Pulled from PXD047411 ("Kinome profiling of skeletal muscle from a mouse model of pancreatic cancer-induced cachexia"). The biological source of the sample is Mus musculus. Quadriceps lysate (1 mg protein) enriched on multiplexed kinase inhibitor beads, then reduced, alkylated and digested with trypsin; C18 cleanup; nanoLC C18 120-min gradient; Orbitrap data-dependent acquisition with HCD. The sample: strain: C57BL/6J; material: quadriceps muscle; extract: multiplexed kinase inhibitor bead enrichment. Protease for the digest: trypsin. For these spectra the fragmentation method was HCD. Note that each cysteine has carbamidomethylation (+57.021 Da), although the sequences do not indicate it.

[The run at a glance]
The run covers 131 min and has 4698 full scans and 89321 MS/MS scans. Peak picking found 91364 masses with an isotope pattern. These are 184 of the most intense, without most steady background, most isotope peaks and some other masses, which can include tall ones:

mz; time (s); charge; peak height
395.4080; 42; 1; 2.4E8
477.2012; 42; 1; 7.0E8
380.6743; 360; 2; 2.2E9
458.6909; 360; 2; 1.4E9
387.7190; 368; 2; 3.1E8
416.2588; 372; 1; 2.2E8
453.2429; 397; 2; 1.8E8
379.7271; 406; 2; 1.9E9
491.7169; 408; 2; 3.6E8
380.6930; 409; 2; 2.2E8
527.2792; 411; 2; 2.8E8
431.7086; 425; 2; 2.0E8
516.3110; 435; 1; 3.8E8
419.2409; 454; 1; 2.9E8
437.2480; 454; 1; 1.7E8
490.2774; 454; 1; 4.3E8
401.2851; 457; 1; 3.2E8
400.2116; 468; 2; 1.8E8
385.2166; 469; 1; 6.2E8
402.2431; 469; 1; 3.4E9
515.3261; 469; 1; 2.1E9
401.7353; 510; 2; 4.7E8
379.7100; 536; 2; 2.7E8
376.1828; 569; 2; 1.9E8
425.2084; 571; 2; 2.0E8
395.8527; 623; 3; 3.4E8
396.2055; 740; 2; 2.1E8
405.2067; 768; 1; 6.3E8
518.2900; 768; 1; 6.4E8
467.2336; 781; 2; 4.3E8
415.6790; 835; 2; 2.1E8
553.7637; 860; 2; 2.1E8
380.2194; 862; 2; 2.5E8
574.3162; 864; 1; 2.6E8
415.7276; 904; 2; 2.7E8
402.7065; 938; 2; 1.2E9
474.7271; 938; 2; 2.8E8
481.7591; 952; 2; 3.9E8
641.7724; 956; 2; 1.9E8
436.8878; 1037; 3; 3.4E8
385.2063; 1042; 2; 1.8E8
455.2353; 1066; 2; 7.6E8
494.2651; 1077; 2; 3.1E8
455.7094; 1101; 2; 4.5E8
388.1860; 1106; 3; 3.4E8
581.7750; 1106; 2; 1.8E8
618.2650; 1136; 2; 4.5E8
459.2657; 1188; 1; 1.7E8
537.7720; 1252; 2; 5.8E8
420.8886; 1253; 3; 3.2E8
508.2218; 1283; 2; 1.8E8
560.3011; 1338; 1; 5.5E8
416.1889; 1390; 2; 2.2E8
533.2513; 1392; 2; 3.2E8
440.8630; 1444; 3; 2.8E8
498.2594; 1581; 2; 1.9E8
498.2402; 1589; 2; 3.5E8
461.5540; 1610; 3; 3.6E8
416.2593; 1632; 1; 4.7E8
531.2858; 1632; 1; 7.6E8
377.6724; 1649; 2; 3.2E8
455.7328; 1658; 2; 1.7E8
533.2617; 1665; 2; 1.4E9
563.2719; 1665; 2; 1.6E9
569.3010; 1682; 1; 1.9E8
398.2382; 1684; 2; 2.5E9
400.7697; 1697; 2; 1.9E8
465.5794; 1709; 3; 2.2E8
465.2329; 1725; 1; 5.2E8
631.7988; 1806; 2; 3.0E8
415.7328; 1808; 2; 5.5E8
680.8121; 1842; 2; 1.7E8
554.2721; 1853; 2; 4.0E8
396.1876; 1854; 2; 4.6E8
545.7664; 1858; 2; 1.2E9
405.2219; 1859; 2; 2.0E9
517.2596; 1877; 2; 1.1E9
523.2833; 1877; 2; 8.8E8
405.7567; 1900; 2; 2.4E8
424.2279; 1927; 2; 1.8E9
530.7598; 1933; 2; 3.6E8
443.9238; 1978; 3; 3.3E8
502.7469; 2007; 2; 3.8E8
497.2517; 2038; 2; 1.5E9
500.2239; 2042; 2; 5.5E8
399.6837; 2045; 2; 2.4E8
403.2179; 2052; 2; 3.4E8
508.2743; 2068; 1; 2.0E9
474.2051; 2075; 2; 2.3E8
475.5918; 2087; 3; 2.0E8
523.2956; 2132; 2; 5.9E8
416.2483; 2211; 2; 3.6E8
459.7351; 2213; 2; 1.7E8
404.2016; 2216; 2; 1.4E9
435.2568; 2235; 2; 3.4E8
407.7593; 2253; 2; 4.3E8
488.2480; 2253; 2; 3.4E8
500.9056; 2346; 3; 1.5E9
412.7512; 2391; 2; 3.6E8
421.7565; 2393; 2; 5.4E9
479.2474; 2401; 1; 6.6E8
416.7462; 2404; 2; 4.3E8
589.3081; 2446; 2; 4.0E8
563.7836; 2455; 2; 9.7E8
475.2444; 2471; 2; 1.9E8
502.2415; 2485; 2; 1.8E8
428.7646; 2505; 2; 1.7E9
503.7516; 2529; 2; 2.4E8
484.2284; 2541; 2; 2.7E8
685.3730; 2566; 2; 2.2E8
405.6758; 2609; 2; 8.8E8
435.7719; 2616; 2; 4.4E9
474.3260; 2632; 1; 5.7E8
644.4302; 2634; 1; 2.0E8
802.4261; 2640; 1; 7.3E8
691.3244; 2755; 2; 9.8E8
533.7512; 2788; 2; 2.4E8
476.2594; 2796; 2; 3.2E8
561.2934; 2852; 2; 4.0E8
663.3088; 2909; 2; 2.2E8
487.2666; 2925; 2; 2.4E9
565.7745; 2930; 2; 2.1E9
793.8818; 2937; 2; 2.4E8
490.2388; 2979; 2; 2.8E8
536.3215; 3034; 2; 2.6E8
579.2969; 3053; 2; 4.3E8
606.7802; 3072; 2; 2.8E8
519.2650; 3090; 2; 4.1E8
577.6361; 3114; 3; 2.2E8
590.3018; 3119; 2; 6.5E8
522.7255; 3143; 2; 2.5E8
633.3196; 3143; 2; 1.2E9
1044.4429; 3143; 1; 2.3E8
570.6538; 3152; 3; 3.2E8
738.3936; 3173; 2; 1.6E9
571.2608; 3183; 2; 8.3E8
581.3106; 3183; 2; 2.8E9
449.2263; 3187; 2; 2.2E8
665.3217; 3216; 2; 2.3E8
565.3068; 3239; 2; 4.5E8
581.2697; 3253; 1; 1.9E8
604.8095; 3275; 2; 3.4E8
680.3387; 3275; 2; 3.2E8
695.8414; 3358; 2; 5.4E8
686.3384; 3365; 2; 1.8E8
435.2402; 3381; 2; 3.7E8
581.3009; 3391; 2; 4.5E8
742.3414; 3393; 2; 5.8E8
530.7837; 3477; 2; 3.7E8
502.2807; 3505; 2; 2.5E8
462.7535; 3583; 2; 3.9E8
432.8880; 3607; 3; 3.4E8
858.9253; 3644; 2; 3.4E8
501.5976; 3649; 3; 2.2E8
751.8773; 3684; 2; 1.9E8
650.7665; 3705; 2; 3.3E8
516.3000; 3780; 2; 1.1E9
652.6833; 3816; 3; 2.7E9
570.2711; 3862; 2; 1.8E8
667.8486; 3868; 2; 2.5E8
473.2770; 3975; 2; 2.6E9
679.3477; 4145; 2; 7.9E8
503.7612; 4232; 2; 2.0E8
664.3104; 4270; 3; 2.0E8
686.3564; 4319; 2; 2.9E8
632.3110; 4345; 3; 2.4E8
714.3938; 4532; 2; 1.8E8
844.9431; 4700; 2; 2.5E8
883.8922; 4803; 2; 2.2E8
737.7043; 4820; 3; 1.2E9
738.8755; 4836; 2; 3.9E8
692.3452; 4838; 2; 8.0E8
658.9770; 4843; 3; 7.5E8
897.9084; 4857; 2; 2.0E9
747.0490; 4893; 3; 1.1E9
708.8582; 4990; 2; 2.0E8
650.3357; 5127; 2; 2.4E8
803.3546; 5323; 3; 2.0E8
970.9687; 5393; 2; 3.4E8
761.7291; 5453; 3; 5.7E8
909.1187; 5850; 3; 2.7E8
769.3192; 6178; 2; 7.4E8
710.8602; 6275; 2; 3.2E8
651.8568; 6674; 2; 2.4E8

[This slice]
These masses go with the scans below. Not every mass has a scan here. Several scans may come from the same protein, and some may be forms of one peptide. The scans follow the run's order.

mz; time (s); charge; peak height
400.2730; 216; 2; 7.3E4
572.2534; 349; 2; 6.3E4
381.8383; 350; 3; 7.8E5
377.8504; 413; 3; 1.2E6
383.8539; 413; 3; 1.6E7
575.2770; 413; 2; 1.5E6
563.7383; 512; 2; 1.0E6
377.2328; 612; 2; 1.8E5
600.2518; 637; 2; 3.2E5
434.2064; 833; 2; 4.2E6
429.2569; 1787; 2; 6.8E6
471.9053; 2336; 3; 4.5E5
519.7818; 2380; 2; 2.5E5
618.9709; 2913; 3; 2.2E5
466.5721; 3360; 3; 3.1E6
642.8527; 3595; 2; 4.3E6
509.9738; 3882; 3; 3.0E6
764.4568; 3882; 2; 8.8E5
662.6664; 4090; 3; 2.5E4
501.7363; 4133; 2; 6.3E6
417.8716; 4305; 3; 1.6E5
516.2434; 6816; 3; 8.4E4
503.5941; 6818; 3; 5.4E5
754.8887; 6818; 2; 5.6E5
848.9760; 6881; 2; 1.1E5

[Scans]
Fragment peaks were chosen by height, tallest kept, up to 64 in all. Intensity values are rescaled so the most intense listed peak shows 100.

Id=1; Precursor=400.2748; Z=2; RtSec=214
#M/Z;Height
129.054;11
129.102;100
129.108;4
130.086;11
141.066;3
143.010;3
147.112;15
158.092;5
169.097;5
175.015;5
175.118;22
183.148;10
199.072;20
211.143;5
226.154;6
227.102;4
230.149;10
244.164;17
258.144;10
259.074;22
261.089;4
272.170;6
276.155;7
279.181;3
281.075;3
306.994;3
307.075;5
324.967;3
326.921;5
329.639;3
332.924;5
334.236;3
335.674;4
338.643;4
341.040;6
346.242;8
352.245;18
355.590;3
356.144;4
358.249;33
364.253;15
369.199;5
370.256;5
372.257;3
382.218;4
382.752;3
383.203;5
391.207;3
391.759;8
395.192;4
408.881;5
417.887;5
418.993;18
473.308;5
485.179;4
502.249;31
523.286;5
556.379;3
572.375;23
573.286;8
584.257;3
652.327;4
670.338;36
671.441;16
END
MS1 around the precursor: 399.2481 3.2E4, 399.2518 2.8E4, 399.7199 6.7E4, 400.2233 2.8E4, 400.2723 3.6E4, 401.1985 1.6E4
Interpreted peaks:
| m/z | ion |
|---|---|
| 129.102 | y1-H2O |
| 130.086 | y1-NH3 |
| 147.112 | y1 |
| 211.143 | b2-NH3 |
| 226.154 | y2-H2O |
| 244.164 | y2 |
| 372.257 | y3 |
| 391.759 | precursor-NH3 2+ |
| 473.308 | y4 |
| 556.379 | b5 |
| 572.375 | y5 |
| 671.441 | y6 |
Top candidate: KVVTKPK
Certainty: fairly high
Source protein: Titin (Ttn, A2ASS6)

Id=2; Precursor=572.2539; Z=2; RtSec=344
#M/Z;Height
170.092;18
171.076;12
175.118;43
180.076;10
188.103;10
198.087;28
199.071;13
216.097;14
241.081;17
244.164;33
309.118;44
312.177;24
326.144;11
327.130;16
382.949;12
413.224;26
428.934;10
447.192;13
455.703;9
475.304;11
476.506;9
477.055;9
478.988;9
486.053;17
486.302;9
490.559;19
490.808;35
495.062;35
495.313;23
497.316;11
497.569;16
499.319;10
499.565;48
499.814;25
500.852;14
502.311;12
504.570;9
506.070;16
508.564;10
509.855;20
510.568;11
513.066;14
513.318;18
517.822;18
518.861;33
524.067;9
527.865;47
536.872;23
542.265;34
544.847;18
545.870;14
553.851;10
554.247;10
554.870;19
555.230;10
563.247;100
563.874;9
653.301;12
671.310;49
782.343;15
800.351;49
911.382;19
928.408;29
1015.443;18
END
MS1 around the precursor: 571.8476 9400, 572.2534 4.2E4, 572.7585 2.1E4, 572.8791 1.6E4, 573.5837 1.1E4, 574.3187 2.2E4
Interpreted peaks:
| m/z | ion |
|---|---|
| 175.118 | y1 |
| 188.103 | a2 |
| 198.087 | b2-H2O |
| 199.071 | b2-NH3 |
| 216.097 | b2 |
| 312.177 | y2 |
| 326.144 | b3-H2O |
| 327.130 | b3-NH3 |
| 413.224 | y3 |
| 455.703 | y7-H2O 2+ |
| 542.265 | y4 |
| 563.247 | precursor-H2O 2+ |
| 653.301 | y5-H2O |
| 671.310 | y5 |
| 782.343 | y6-H2O |
| 800.351 | y6 |
| 911.382 | y7-NH3 |
| 928.408 | y7 |
| 1015.443 | y8 |
Top candidate: QSQEEETHR
Certainty: high
Source protein: Titin (Ttn, A2ASS6)

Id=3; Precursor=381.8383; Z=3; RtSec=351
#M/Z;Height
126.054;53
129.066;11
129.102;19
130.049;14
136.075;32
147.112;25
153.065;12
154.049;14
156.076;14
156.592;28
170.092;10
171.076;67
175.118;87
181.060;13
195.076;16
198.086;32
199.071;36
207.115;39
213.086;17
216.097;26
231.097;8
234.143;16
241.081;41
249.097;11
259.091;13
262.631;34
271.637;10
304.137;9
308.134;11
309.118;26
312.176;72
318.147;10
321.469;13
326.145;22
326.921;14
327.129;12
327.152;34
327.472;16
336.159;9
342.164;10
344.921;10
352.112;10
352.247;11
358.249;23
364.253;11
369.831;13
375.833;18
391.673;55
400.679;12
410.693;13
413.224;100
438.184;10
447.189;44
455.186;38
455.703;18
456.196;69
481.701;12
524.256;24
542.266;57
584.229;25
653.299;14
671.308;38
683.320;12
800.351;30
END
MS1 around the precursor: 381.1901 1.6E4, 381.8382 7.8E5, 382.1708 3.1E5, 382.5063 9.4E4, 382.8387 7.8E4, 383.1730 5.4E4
Same neutral mass as scan 2, at another charge and at about the same time. Shared peaks include scan 2's b2, y1, y2, y3, y4, y5 and y6.
Interpreted peaks:
| m/z | ion |
|---|---|
| 156.592 | y2 2+ |
| 175.118 | y1 |
| 198.086 | b2-H2O |
| 199.071 | b2-NH3 |
| 207.115 | y3 2+ |
| 213.086 | internal-ET-H2O |
| 216.097 | b2 |
| 231.097 | internal-ET |
| 241.081 | internal-EE-H2O |
| 259.091 | internal-EE |
| 262.631 | y4-H2O 2+ |
| 271.637 | y4 2+ |
| 312.176 | y2 |
| 326.145 | b3-H2O |
| 327.129 | b3-NH3 |
| 327.152 | y5-H2O 2+ |
| 336.159 | y5 2+ |
| 375.833 | precursor-H2O 3+ |
| 391.673 | y6-H2O 2+ |
| 400.679 | y6 2+ |
| 413.224 | y3 |
| 455.186 | b4-H2O |
| 455.703 | y7-H2O 2+ |
| 456.196 | y7-NH3 2+ |
| 524.256 | y4-H2O |
| 542.266 | y4 |
| 584.229 | b5-H2O |
| 653.299 | y5-H2O |
| 671.308 | y5 |
| 800.351 | y6 |
Top candidate: QSQEEETHR
Certainty: high
Source protein: Titin (Ttn, A2ASS6)

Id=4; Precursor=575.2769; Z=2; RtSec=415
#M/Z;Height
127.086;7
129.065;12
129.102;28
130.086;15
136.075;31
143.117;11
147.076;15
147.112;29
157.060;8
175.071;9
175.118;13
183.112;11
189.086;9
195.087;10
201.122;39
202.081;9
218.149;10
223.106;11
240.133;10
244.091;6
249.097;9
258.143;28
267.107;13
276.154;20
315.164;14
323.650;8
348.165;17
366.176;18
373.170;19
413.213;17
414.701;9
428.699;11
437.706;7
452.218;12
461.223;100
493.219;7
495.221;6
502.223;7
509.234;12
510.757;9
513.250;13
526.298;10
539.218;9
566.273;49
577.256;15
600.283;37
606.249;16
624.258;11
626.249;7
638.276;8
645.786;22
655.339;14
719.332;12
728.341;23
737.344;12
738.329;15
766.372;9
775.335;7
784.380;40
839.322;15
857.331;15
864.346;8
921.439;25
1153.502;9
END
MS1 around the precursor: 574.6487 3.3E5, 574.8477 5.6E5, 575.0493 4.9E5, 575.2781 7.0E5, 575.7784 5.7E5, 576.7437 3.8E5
Interpreted peaks:
| m/z | ion |
|---|---|
| 129.102 | y1-H2O |
| 130.086 | y1-NH3 |
| 147.112 | y1 |
| 201.122 | a2 |
| 249.097 | internal-HE-H2O |
| 258.143 | y2-H2O |
| 267.107 | internal-HE |
| 276.154 | y2 |
| 348.165 | b3-H2O |
| 366.176 | b3 |
| 413.213 | y3 |
| 428.699 | b7-H2O 2+ |
| 437.706 | b7 2+ |
| 452.218 | y7-H2O 2+ |
| 461.223 | y7 2+ |
| 493.219 | b8-H2O 2+ |
| 495.221 | b4 |
| 502.223 | b8 2+ |
| 509.234 | internal-HEEL |
| 510.757 | y8 2+ |
| 526.298 | y4 |
| 566.273 | precursor-H2O 2+ |
| 606.249 | b5-H2O |
| 624.258 | b5 |
| 655.339 | y5 |
| 719.332 | b6-H2O |
| 737.344 | b6 |
| 766.372 | y6-H2O |
| 784.380 | y6 |
| 921.439 | y7 |
Top candidate: EVHEELHEK
Certainty: high
Source protein: Titin (Ttn, A2ASS6)
Probable second peptide in the scan: SEQHGSSSGLSSSYGQHGSGSHQSSGHGR, 5+, precursor 574.65. Ions: y1 175.118, y5 513.250, b5 539.218, y6 600.283, b6 626.249, y7 728.341, b9 857.331, y12 1153.502

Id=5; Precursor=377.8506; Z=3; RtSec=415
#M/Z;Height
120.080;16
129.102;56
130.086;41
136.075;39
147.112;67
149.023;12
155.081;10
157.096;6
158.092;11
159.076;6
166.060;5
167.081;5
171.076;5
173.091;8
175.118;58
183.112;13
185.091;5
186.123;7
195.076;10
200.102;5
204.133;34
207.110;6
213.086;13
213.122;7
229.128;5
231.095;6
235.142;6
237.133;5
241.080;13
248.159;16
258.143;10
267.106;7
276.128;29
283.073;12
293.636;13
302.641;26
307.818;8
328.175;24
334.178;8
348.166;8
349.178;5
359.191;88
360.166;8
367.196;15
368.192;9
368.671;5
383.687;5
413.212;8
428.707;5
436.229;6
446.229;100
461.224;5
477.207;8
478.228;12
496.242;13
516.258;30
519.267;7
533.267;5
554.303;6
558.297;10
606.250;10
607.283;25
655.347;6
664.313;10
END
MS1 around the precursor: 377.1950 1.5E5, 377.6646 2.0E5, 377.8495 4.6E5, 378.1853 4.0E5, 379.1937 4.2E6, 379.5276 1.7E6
Compared with scan 4, this peptide measures about 18.01 Da lighter. The peaks in common include scan 4's y1, y3, y5 and y7 2+. Moved by the same mass: that scan's b3 to 348.166, b4 to 477.207, b5 to 606.250.
Interpreted peaks:
| m/z | ion |
|---|---|
| 129.102 | y1-H2O |
| 130.086 | y1-NH3 |
| 147.112 | y1 |
| 183.112 | a2 |
| 207.110 | y3 2+ |
| 258.143 | y2-H2O |
| 307.818 | y7 3+ |
| 328.175 | y5 2+ |
| 348.166 | b3 |
| 360.166 | b6 2+ |
| 383.687 | y6-H2O 2+ |
| 413.212 | y3 |
| 461.224 | y7 2+ |
| 477.207 | b4 |
| 606.250 | b5 |
| 655.347 | y5 |
Top candidate: E(-18.01)VHEELHEK
Certainty: low
Could also be: EVHE(-18.01)ELHEK (very low)
The doubt is over which residue is modified.
Source protein: Titin (Ttn, A2ASS6)

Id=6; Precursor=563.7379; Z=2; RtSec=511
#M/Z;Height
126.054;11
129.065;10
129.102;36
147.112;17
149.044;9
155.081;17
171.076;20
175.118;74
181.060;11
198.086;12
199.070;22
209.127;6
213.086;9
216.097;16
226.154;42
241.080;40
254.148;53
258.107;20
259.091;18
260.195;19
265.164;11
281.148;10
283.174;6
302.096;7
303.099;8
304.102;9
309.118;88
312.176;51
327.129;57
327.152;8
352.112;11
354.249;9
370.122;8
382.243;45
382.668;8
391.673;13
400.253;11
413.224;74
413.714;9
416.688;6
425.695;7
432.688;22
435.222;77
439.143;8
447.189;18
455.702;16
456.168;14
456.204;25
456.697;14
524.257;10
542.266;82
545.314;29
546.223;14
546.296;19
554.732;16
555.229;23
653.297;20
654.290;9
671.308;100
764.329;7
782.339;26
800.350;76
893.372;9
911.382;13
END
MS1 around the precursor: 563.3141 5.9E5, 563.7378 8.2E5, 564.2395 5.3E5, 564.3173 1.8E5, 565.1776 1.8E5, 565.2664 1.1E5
Against scan 3, the neutral mass is about 17.03 Da lighter. The peaks in common include scan 3's y1, y2, y3, y4, y5 and y6. Moved by the same mass: scan 3's b2 to 199.070.
Interpreted peaks:
| m/z | ion |
|---|---|
| 171.076 | a2 |
| 175.118 | y1 |
| 181.060 | b2-H2O |
| 198.086 | internal-SQ-H2O |
| 199.070 | b2 |
| 216.097 | internal-SQ |
| 241.080 | internal-EE-H2O |
| 258.107 | internal-QE |
| 259.091 | internal-EE |
| 309.118 | b3-H2O |
| 312.176 | y2 |
| 327.129 | b3 |
| 327.152 | y5-H2O 2+ |
| 391.673 | y6-H2O 2+ |
| 413.224 | y3 |
| 439.143 | b4-NH3 |
| 455.702 | y7-H2O 2+ |
| 456.168 | b4 |
| 524.257 | y4-H2O |
| 542.266 | y4 |
| 554.732 | precursor-H2O 2+ |
| 555.229 | precursor-NH3 2+ |
| 653.297 | y5-H2O |
| 671.308 | y5 |
| 782.339 | y6-H2O |
| 800.350 | y6 |
| 911.382 | y7-NH3 |
Top candidate: (-17.03)-QSQEEETHR
Certainty: high
Source protein: Titin (Ttn, A2ASS6)

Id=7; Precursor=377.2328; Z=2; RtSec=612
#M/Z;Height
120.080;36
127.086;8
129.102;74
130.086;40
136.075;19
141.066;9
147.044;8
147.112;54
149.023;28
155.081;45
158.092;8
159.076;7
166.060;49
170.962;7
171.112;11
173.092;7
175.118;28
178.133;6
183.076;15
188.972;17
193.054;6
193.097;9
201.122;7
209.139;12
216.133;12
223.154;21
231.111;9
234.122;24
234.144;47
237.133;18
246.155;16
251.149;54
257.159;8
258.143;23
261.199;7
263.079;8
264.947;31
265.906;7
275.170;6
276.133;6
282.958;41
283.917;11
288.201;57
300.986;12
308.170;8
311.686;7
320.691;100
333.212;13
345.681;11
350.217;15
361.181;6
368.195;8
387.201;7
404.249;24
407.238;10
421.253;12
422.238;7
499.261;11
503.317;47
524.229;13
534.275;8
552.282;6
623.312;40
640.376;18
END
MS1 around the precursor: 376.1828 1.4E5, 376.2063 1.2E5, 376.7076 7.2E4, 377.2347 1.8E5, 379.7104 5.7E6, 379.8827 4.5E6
Interpreted peaks:
| m/z | ion |
|---|---|
| 129.102 | y1-H2O |
| 130.086 | y1-NH3 |
| 147.112 | y1 |
| 216.133 | y2-H2O |
| 223.154 | a2 |
| 234.144 | y2 |
| 251.149 | b2 |
| 258.143 | internal-AVS |
| 308.170 | internal-HVA |
| 311.686 | y6-H2O 2+ |
| 320.691 | y6 2+ |
| 333.212 | y3 |
| 350.217 | b3 |
| 404.249 | y4 |
| 407.238 | internal-HVAV |
| 421.253 | b4 |
| 503.317 | y5 |
| 640.376 | y6 |
Top candidate: IHVAVSK
Certainty: high
Source protein: Titin (Ttn, A2ASS6)

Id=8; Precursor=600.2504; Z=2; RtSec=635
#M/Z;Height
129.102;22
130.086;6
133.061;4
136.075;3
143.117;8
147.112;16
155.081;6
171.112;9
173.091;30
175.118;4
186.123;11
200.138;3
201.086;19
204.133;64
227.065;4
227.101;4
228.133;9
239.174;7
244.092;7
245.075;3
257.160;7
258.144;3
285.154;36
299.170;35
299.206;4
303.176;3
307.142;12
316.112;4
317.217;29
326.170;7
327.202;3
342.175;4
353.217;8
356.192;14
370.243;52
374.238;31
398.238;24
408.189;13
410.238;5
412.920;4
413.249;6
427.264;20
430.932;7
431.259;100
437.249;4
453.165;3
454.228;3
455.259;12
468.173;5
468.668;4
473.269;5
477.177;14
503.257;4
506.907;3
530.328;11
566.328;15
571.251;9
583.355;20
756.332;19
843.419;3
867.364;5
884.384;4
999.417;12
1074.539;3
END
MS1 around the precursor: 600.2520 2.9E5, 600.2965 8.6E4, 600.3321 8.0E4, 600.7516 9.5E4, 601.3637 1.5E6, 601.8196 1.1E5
Interpreted peaks:
| m/z | ion |
|---|---|
| 129.102 | y1-H2O |
| 130.086 | y1-NH3 |
| 136.075 | imm(Y) |
| 147.112 | y1 |
| 173.091 | a2 |
| 201.086 | b2 |
| 307.142 | y2 |
| 316.112 | b3 |
| 408.189 | y3 |
| 571.251 | y4 |
| 756.332 | y6 |
| 867.364 | y7-NH3 |
| 884.384 | y7 |
| 999.417 | y8 |
Top candidate: AEDQGQYTCK
Certainty: high
Source protein: Titin (Ttn, A2ASS6)

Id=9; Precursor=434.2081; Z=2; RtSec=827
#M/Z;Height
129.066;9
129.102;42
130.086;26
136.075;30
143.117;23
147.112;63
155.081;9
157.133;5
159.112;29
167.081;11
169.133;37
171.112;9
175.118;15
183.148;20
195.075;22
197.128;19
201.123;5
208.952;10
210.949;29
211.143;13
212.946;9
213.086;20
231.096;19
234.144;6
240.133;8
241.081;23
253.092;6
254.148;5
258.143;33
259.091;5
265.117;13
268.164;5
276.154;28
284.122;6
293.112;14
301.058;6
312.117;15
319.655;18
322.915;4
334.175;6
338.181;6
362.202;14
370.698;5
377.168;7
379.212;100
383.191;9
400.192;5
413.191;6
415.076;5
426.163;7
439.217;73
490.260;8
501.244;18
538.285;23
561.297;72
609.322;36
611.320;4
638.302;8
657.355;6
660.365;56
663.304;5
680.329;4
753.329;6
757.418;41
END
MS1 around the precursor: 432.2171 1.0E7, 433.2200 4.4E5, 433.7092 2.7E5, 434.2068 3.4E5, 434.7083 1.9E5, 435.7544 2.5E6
Interpreted peaks:
| m/z | ion |
|---|---|
| 129.102 | y1-H2O |
| 130.086 | y1-NH3 |
| 136.075 | imm(Y) |
| 147.112 | y1 |
| 231.096 | a2 |
| 241.081 | b2-H2O |
| 258.143 | y2-H2O |
| 259.091 | b2 |
| 276.154 | y2 |
| 312.117 | b3-H2O |
| 334.175 | internal-AVY |
| 439.217 | y3 |
| 538.285 | y4 |
| 609.322 | y5 |
Top candidate: EEAVYEK
Certainty: high
Source protein: Titin (Ttn, A2ASS6)

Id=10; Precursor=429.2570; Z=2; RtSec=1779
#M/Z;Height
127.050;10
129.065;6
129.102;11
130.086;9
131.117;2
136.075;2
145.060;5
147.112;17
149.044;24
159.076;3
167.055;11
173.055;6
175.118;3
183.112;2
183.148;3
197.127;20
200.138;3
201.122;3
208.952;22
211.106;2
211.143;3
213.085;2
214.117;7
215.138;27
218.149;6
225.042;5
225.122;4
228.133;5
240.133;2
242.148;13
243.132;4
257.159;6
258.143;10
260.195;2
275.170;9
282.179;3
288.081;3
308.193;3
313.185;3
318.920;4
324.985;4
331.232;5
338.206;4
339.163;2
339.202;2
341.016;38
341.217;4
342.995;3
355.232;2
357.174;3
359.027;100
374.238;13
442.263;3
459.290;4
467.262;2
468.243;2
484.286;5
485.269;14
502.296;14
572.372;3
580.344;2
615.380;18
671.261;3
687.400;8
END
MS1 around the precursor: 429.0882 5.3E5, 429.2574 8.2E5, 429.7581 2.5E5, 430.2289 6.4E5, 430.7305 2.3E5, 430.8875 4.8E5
Interpreted peaks:
| m/z | ion |
|---|---|
| 129.102 | y1-H2O |
| 130.086 | y1-NH3 |
| 147.112 | y1 |
| 215.138 | a2 |
| 225.122 | b2-H2O |
| 243.132 | b2 |
| 257.159 | y2-H2O |
| 258.143 | y2-NH3 |
| 275.170 | y2 |
| 308.193 | y5 2+ |
| 338.206 | b3-H2O |
| 341.217 | internal-IQV |
| 355.232 | internal-IIQ |
| 374.238 | y3 |
| 484.286 | y4-H2O |
| 485.269 | y4-NH3 |
| 502.296 | y4 |
| 615.380 | y5 |
Top candidate: EIIQVQK
Certainty: high
Source protein: Titin (Ttn, A2ASS6)
Probable second peptide in the scan: GDDLQAIK, 2+, precursor 430.23. Ions: b2 173.055, y2 260.195, b3 288.081, y3 331.232, y4 459.290, y5 572.372, y6 687.400

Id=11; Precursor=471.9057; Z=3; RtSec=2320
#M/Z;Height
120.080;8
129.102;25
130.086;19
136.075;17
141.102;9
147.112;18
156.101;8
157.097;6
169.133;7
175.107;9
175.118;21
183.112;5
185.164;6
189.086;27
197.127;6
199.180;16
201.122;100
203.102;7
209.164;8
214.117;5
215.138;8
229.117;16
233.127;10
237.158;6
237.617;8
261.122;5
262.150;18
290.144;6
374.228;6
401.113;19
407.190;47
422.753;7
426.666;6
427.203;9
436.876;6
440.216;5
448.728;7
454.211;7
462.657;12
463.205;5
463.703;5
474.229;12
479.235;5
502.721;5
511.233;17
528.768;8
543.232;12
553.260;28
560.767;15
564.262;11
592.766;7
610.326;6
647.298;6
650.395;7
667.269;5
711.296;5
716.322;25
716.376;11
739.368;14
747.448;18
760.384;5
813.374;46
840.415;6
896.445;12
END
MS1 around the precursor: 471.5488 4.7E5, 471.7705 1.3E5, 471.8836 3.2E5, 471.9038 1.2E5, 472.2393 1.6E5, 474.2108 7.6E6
Interpreted peaks:
| m/z | ion |
|---|---|
| 175.118 | y1 |
| 215.138 | a2 |
| 237.617 | y4 2+ |
| 262.150 | y2 |
| 440.216 | y8-NH3 2+ |
| 448.728 | y8 2+ |
| 474.229 | y4 |
| 896.445 | y8 |
Top candidate: LEM(+15.99)KPPDIPDSR
Certainty: fairly high
Source protein: Titin (Ttn, A2ASS6)

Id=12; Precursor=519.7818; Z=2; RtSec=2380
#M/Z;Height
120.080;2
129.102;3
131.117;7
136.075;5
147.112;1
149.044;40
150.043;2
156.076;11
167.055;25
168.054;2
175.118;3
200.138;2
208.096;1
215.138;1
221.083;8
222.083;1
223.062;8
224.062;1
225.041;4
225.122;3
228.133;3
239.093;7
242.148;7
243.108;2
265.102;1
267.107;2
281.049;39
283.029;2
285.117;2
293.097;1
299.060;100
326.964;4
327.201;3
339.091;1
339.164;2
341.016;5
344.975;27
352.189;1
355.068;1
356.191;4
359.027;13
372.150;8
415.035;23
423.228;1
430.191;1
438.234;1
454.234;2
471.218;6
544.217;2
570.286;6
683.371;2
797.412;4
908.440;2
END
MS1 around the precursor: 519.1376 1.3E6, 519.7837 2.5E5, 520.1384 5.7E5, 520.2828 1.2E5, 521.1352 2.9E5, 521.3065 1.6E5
Interpreted peaks:
| m/z | ion |
|---|---|
| 156.076 | y1 |
| 225.122 | b2-NH3 |
| 242.148 | b2 |
| 267.107 | y2-H2O |
| 285.117 | y2 |
| 339.164 | b3-NH3 |
| 356.191 | b3 |
| 372.150 | y3 |
| 454.234 | y8-H2O 2+ |
| 471.218 | y4 |
| 570.286 | y5 |
| 683.371 | y6 |
| 797.412 | y7 |
| 908.440 | y8-NH3 |
Top candidate: IQNIVVSEH
Certainty: fairly high
Source protein: Titin (Ttn, A2ASS6)

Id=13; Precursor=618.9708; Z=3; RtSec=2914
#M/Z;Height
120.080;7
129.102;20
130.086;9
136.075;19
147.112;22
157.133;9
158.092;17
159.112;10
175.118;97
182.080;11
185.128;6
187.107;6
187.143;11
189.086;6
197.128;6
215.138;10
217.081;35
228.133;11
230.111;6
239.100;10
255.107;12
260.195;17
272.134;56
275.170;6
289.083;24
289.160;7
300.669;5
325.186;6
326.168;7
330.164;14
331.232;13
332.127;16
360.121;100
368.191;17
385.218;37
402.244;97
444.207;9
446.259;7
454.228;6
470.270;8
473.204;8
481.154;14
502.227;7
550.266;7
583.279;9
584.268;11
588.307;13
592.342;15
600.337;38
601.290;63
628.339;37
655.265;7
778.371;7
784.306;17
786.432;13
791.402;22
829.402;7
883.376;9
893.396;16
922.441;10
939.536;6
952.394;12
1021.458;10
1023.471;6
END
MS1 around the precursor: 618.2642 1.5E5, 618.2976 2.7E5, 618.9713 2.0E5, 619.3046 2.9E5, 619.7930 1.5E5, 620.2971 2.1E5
Interpreted peaks:
| m/z | ion |
|---|---|
| 129.102 | y1-H2O |
| 130.086 | y1-NH3 |
| 147.112 | y1 |
| 275.170 | y2 |
| 300.669 | y5 2+ |
| 600.337 | y5 |
| 655.265 | b6 |
| 784.306 | b7 |
| 786.432 | y7 |
| 883.376 | b8 |
| 952.394 | b9-H2O |
Top candidate: ASHTEEEVSVSVPEVQK
Certainty: fairly high
Source protein: Titin (Ttn, A2ASS6)

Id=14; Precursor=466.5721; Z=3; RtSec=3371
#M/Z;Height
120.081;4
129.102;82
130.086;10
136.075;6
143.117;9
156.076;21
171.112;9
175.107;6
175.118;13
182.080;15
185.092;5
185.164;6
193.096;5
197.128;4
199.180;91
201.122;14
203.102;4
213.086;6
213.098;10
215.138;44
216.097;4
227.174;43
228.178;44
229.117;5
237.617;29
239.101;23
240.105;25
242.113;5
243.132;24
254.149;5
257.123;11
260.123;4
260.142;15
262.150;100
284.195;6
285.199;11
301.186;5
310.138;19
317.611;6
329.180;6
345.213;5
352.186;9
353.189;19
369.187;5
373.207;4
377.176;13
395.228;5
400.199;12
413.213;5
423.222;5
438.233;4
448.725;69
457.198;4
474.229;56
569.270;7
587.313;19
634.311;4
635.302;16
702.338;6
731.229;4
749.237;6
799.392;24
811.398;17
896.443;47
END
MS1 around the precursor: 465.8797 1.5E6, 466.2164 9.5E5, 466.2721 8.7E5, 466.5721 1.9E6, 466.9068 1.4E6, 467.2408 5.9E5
Relative to scan 11, this peptide measures about 16.00 Da lighter. Recurring here: scan 11's y1, y2, y4, y4 2+, y8 and y8 2+.
Interpreted peaks:
| m/z | ion |
|---|---|
| 175.118 | y1 |
| 185.092 | internal-PD-CO |
| 201.122 | internal-DI-CO |
| 213.086 | internal-PD |
| 215.138 | a2 |
| 229.117 | internal-DI |
| 237.617 | y4 2+ |
| 243.132 | b2 |
| 260.142 | internal-MK |
| 262.150 | y2 |
| 310.138 | internal-PPD |
| 377.176 | y3 |
| 400.199 | y7 2+ |
| 423.222 | internal-PPDI |
| 438.233 | internal-KPPD |
| 448.725 | y8 2+ |
| 457.198 | y4-NH3 |
| 474.229 | y4 |
| 587.313 | y5 |
| 635.302 | internal-PPDIPD |
| 702.338 | y6 |
| 799.392 | y7 |
| 811.398 | b7 |
| 896.443 | y8 |
Top candidate: LEMKPPDIPDSR
Certainty: high
Source protein: Titin (Ttn, A2ASS6)

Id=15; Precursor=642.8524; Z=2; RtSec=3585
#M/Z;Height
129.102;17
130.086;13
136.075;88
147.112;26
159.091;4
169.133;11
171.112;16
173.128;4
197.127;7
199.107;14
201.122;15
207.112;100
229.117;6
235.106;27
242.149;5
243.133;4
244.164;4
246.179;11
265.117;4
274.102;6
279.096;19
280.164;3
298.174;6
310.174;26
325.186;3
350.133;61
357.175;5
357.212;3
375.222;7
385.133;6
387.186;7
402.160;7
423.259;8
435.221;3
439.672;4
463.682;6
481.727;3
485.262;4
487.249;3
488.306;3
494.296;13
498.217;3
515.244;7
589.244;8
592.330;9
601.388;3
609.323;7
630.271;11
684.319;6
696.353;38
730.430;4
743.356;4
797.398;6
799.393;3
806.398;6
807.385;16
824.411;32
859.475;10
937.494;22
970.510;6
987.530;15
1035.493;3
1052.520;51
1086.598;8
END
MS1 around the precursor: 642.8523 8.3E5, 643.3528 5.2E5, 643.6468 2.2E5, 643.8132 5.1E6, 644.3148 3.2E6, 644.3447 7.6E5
Interpreted peaks:
| m/z | ion |
|---|---|
| 129.102 | y1-H2O |
| 130.086 | y1-NH3 |
| 147.112 | y1 |
| 171.112 | a2 |
| 199.107 | b2 |
| 246.179 | y2 |
| 280.164 | b3-H2O |
| 298.174 | b3 |
| 325.186 | internal-PVQ |
| 357.175 | internal-VQE |
| 357.212 | y3-H2O |
| 375.222 | y3 |
| 485.262 | y8-H2O 2+ |
| 488.306 | y4 |
| 592.330 | y10 2+ |
| 601.388 | y5 |
| 684.319 | b6 |
| 730.430 | y6 |
| 797.398 | b7 |
| 859.475 | y7 |
| 970.510 | y8-NH3 |
| 987.530 | y8 |
| 1086.598 | y9 |
Top candidate: TPVQEEIIEVK
Certainty: high
Source protein: Titin (Ttn, A2ASS6)
Probable second peptide in the scan: AYDLQSDAIYK, 2+, precursor 643.82. Ions: b2 235.106, y2 310.174, b3 350.133, y3 423.259, y4 494.296, y5 609.323, y6 696.353, y7 824.411, y8 937.494, y9 1052.520

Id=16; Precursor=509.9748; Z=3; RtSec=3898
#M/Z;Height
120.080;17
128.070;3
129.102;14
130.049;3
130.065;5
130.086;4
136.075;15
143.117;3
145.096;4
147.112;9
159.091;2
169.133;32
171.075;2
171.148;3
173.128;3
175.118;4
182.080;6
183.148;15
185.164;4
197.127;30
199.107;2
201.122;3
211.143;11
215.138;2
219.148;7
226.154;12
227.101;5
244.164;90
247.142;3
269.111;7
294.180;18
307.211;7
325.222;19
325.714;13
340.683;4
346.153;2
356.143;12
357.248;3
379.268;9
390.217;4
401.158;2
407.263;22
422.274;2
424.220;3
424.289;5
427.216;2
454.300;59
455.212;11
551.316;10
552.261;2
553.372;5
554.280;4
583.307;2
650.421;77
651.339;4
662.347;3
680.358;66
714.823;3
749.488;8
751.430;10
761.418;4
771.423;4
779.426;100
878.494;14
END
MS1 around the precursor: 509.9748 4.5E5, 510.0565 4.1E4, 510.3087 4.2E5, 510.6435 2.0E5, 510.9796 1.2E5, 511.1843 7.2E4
Interpreted peaks:
| m/z | ion |
|---|---|
| 129.102 | y1-H2O |
| 130.086 | y1-NH3 |
| 147.112 | y1 |
| 169.133 | internal-PV-CO |
| 183.148 | internal-PI-CO |
| 197.127 | internal-PV |
| 199.107 | internal-PE-CO |
| 211.143 | internal-PI |
| 226.154 | b2 |
| 227.101 | internal-PE |
| 244.164 | y2 |
| 294.180 | internal-PVP |
| 307.211 | b3-H2O |
| 325.222 | b3 |
| 325.714 | y6 2+ |
| 340.683 | b6 2+ |
| 356.143 | internal-PEE |
| 357.248 | y3 |
| 390.217 | b7 2+ |
| 407.263 | internal-PVPI |
| 422.274 | b4 |
| 454.300 | y4 |
| 455.212 | internal-VPEE |
| 551.316 | b5 |
| 552.261 | internal-PVPEE |
| 553.372 | y5 |
| 554.280 | internal-PEEVV |
| 650.421 | y6 |
| 662.347 | b6-H2O |
| 680.358 | b6 |
| 749.488 | y7 |
| 751.430 | a7 |
| 761.418 | b7-H2O |
| 779.426 | b7 |
| 878.494 | b8 |
Top candidate: KPVPEEVVPVPIPK
Certainty: high
Source protein: Titin (Ttn, A2ASS6)

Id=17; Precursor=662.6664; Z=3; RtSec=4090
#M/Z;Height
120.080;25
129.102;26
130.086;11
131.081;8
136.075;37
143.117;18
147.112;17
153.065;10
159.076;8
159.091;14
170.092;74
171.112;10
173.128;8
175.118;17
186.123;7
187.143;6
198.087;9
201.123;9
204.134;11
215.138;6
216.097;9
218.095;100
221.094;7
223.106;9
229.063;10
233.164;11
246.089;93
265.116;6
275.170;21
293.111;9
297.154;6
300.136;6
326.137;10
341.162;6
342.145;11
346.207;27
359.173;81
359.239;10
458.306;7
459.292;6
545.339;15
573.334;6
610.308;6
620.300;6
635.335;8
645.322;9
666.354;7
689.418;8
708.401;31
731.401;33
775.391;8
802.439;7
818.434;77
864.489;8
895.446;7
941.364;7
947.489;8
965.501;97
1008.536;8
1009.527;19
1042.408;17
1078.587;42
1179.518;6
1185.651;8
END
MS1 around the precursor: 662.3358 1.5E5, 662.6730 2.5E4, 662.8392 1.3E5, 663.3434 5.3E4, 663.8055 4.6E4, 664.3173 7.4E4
Interpreted peaks:
| m/z | ion |
|---|---|
| 136.075 | imm(Y) |
| 175.118 | y1 |
| 187.143 | a2 |
| 215.138 | b2 |
| 359.239 | y3 |
| 458.306 | y4 |
| 545.339 | y5 |
| 666.354 | b6 |
| 708.401 | y6 |
| 864.489 | y8 |
| 1179.518 | b11 |
Top candidate: TIHNVTPDDEGVYSVIAR
Certainty: fairly high
Source protein: Titin (Ttn, A2ASS6)

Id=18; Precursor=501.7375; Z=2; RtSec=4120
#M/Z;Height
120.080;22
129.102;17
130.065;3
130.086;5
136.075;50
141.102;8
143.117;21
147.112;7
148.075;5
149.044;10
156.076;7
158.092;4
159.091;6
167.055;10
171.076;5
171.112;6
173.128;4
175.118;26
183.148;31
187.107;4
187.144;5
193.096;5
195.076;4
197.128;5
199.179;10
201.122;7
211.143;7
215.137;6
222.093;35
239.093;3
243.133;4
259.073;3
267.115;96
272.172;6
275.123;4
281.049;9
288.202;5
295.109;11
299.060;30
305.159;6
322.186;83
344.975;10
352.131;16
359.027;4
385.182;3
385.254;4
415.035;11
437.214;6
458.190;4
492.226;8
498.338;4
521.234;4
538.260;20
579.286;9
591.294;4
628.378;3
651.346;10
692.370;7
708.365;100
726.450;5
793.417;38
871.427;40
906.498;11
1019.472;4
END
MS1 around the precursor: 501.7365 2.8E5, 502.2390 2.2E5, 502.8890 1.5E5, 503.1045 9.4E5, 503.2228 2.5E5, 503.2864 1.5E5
Interpreted peaks:
| m/z | ion |
|---|---|
| 120.080 | imm(F) |
| 136.075 | imm(Y) |
| 143.117 | internal-GI-CO |
| 158.092 | y1-NH3 |
| 171.112 | internal-GI |
| 175.118 | y1 |
| 187.144 | internal-IT-CO |
| 197.128 | internal-IT-H2O |
| 215.137 | internal-IT |
| 267.115 | a2 |
| 295.109 | b2 |
| 305.159 | y2-NH3 |
| 322.186 | y2 |
| 352.131 | b3 |
| 437.214 | y3 |
| 521.234 | y4-NH3 |
| 538.260 | y4 |
| 651.346 | y5 |
| 708.365 | y6 |
| 871.427 | y7 |
Top candidate: MYGITDFR
Certainty: high
Source protein: Titin (Ttn, A2ASS6)

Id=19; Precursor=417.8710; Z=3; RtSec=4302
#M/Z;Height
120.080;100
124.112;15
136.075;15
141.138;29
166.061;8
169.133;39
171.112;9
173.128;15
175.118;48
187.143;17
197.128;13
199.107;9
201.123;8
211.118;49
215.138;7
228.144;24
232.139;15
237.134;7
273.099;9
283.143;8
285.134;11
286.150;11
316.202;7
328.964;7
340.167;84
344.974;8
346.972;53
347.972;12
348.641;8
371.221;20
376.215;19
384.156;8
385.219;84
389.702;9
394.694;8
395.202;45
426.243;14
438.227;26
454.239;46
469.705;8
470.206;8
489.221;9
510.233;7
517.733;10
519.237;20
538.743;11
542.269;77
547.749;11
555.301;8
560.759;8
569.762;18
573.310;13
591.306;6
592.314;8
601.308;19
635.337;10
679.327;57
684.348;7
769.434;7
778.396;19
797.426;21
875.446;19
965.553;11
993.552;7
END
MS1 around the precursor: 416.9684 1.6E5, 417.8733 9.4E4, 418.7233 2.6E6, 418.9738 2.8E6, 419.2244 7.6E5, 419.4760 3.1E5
Interpreted peaks:
| m/z | ion |
|---|---|
| 175.118 | y1 |
| 187.143 | a2 |
| 197.128 | b2-H2O |
| 215.138 | b2 |
| 348.641 | y5 2+ |
| 469.705 | y7 2+ |
| 470.206 | y7 2+ isotope |
| 510.233 | y8-H2O 2+ |
| 519.237 | y8 2+ |
| 560.759 | y9-H2O 2+ |
| 569.762 | y9 2+ |
Top candidate: LTVIEPAWER plus a calcium ion in place of two protons (+37.947 Da), site not determined
Certainty: low
Source protein: Titin (Ttn, A2ASS6), if the peptide is right

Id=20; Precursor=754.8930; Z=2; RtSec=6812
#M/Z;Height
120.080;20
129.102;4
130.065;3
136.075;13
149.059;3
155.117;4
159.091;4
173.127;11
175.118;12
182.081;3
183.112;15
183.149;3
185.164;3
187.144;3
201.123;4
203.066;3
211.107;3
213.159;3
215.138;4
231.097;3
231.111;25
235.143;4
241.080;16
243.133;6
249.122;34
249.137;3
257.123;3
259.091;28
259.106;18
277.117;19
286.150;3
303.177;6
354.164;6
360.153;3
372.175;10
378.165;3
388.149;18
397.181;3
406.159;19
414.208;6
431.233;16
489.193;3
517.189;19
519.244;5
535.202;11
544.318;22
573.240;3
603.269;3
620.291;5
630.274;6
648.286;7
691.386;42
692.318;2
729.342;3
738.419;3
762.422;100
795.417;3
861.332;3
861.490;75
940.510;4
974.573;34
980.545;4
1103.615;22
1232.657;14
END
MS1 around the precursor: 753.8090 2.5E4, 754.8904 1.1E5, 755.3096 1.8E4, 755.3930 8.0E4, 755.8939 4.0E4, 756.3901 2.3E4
Interpreted peaks:
| m/z | ion |
|---|---|
| 120.080 | imm(F) |
| 175.118 | y1 |
| 185.164 | internal-LV-CO |
| 213.159 | internal-LV |
| 215.138 | internal-EL-CO |
| 231.097 | internal-EE-CO |
| 241.080 | internal-EE-H2O |
| 243.133 | internal-EL |
| 249.122 | a2 |
| 257.123 | internal-QQ |
| 259.091 | internal-EE |
| 259.106 | b2-H2O |
| 277.117 | b2 |
| 286.150 | y2-NH3 |
| 303.177 | y2 |
| 354.164 | internal-EEL-H2O |
| 372.175 | internal-EEL |
| 378.165 | a3 |
| 388.149 | b3-H2O |
| 406.159 | b3 |
| 414.208 | y3-NH3 |
| 431.233 | y3 |
| 517.189 | b4-H2O |
| 519.244 | internal-FEEL |
| 535.202 | b4 |
| 544.318 | y4 |
| 620.291 | a5 |
| 630.274 | b5-H2O |
| 648.286 | b5 |
| 691.386 | y5 |
| 729.342 | b6-H2O |
| 762.422 | y6 |
| 861.490 | y7 |
| 974.573 | y8 |
| 1103.615 | y9 |
| 1232.657 | y10 |
Top candidate: EFEELVAFIQQR
Certainty: fairly high
Source protein: Titin (Ttn, A2ASS6)

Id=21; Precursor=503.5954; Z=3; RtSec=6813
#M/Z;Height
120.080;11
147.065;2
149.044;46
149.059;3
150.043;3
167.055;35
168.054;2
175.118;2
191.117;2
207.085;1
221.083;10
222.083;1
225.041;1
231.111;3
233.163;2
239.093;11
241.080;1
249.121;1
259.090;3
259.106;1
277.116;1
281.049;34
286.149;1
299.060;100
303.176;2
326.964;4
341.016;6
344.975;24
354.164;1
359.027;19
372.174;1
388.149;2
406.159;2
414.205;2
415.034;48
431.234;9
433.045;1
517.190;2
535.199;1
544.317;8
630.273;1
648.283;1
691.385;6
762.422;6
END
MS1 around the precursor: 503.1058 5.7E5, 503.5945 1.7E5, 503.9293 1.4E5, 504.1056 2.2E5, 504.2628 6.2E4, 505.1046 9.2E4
Same neutral mass as scan 20, at another charge and at about the same time. Shared peaks include that scan's b4, b5, y1, y2, y3, y4, y5 and y6.
Interpreted peaks:
| m/z | ion |
|---|---|
| 120.080 | imm(F) |
| 175.118 | y1 |
| 249.121 | a2 |
| 259.106 | b2-H2O |
| 277.116 | b2 |
| 286.149 | y2-NH3 |
| 303.176 | y2 |
| 388.149 | b3-H2O |
| 406.159 | b3 |
| 414.205 | y3-NH3 |
| 431.234 | y3 |
| 517.190 | b4-H2O |
| 535.199 | b4 |
| 544.317 | y4 |
| 630.273 | b5-H2O |
| 648.283 | b5 |
| 691.385 | y5 |
| 762.422 | y6 |
Top candidate: EFEELVAFIQQR
Certainty: fairly high
Source protein: Titin (Ttn, A2ASS6)

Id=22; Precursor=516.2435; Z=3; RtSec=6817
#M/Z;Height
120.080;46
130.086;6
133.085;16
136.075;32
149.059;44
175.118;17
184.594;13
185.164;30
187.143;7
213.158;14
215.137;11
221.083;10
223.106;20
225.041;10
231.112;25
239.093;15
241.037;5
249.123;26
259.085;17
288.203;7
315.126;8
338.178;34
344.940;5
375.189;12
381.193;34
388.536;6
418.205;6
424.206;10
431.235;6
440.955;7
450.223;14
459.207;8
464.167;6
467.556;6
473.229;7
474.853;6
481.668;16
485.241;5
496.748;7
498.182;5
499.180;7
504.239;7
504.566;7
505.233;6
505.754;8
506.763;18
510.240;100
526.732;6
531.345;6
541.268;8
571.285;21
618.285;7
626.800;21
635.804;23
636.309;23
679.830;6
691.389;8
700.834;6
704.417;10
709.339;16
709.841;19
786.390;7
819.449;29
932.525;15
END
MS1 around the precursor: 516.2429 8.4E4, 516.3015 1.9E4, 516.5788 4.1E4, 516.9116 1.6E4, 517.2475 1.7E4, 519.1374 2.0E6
Interpreted peaks: no ion series assigned
Top candidate: none found

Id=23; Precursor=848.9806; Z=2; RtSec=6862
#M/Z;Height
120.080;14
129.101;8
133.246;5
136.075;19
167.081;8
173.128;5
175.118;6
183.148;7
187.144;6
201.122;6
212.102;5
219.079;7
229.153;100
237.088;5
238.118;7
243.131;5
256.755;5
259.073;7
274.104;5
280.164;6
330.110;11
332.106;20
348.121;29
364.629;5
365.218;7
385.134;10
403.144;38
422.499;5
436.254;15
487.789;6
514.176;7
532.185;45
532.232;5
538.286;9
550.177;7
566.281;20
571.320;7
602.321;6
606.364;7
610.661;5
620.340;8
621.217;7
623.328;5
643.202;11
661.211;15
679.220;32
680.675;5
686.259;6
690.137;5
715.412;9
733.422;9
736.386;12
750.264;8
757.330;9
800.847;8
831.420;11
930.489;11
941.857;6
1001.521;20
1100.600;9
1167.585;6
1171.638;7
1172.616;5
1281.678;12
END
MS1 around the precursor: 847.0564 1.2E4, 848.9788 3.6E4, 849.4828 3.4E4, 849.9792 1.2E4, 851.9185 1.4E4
Interpreted peaks:
| m/z | ion |
|---|---|
| 229.153 | y2 |
| 365.218 | b4 |
| 436.254 | internal-PPAVA |
| 566.281 | internal-PPEEI |
| 736.386 | b7 |
| 930.489 | b9 |
| 1001.521 | b10 |
| 1100.600 | b11 |
| 1171.638 | b12 |
Top candidate: AVPPEEIPPAVAPSIPL
Certainty: medium
Source protein: Titin (Ttn, A2ASS6), if the peptide is right

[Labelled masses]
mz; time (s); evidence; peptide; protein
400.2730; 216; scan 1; KVVTKPK; Ttn
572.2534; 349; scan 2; QSQEEETHR; Ttn
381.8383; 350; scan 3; QSQEEETHR; Ttn
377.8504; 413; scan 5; E(-18.01)VHEELHEK (site uncertain); Ttn
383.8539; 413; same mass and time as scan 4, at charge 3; EVHEELHEK; Ttn
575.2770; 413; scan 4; EVHEELHEK; Ttn
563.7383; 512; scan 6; (-17.03)-QSQEEETHR; Ttn
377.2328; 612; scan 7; IHVAVSK; Ttn
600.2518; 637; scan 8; AEDQGQYTCK; Ttn
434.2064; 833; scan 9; EEAVYEK; Ttn
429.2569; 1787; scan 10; EIIQVQK; Ttn
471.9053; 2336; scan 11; LEM(+15.99)KPPDIPDSR; Ttn
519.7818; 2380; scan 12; IQNIVVSEH; Ttn
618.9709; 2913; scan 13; ASHTEEEVSVSVPEVQK; Ttn
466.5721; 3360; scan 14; LEMKPPDIPDSR; Ttn
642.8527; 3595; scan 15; TPVQEEIIEVK; Ttn
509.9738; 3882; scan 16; KPVPEEVVPVPIPK; Ttn
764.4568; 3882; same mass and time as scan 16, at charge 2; KPVPEEVVPVPIPK; Ttn
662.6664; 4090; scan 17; TIHNVTPDDEGVYSVIAR; Ttn
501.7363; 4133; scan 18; MYGITDFR; Ttn
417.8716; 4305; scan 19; LTVIEPAWER + a calcium ion in place of two protons (+37.947 Da) (site open) (only a guess); Ttn, if the peptide is right
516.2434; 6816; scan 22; unlabelled; -
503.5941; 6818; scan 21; EFEELVAFIQQR; Ttn
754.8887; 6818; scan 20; EFEELVAFIQQR; Ttn
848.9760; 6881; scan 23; AVPPEEIPPAVAPSIPL (uncertain); Ttn, if the peptide is right

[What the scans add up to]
- Scans 1, 2, 3, 4, 5, 6, 7, 8, 9, 10, 11, 12, 13, 14, 15, 16, 17, 18, 20 and 21: 15 peptides of Titin (Ttn, A2ASS6). These scans cover residues 9485-9492, 9503-9511, 9526-9537, 9696-9705, 9728-9736, 9779-9796, 9818-9829, 9883-9889, 9947-9953, 10035-10050, 10107-10117, 10136-10152, 10160-10166 and 10180-10193 of its 35213 residues. Scans 19 and 23 may belong here too.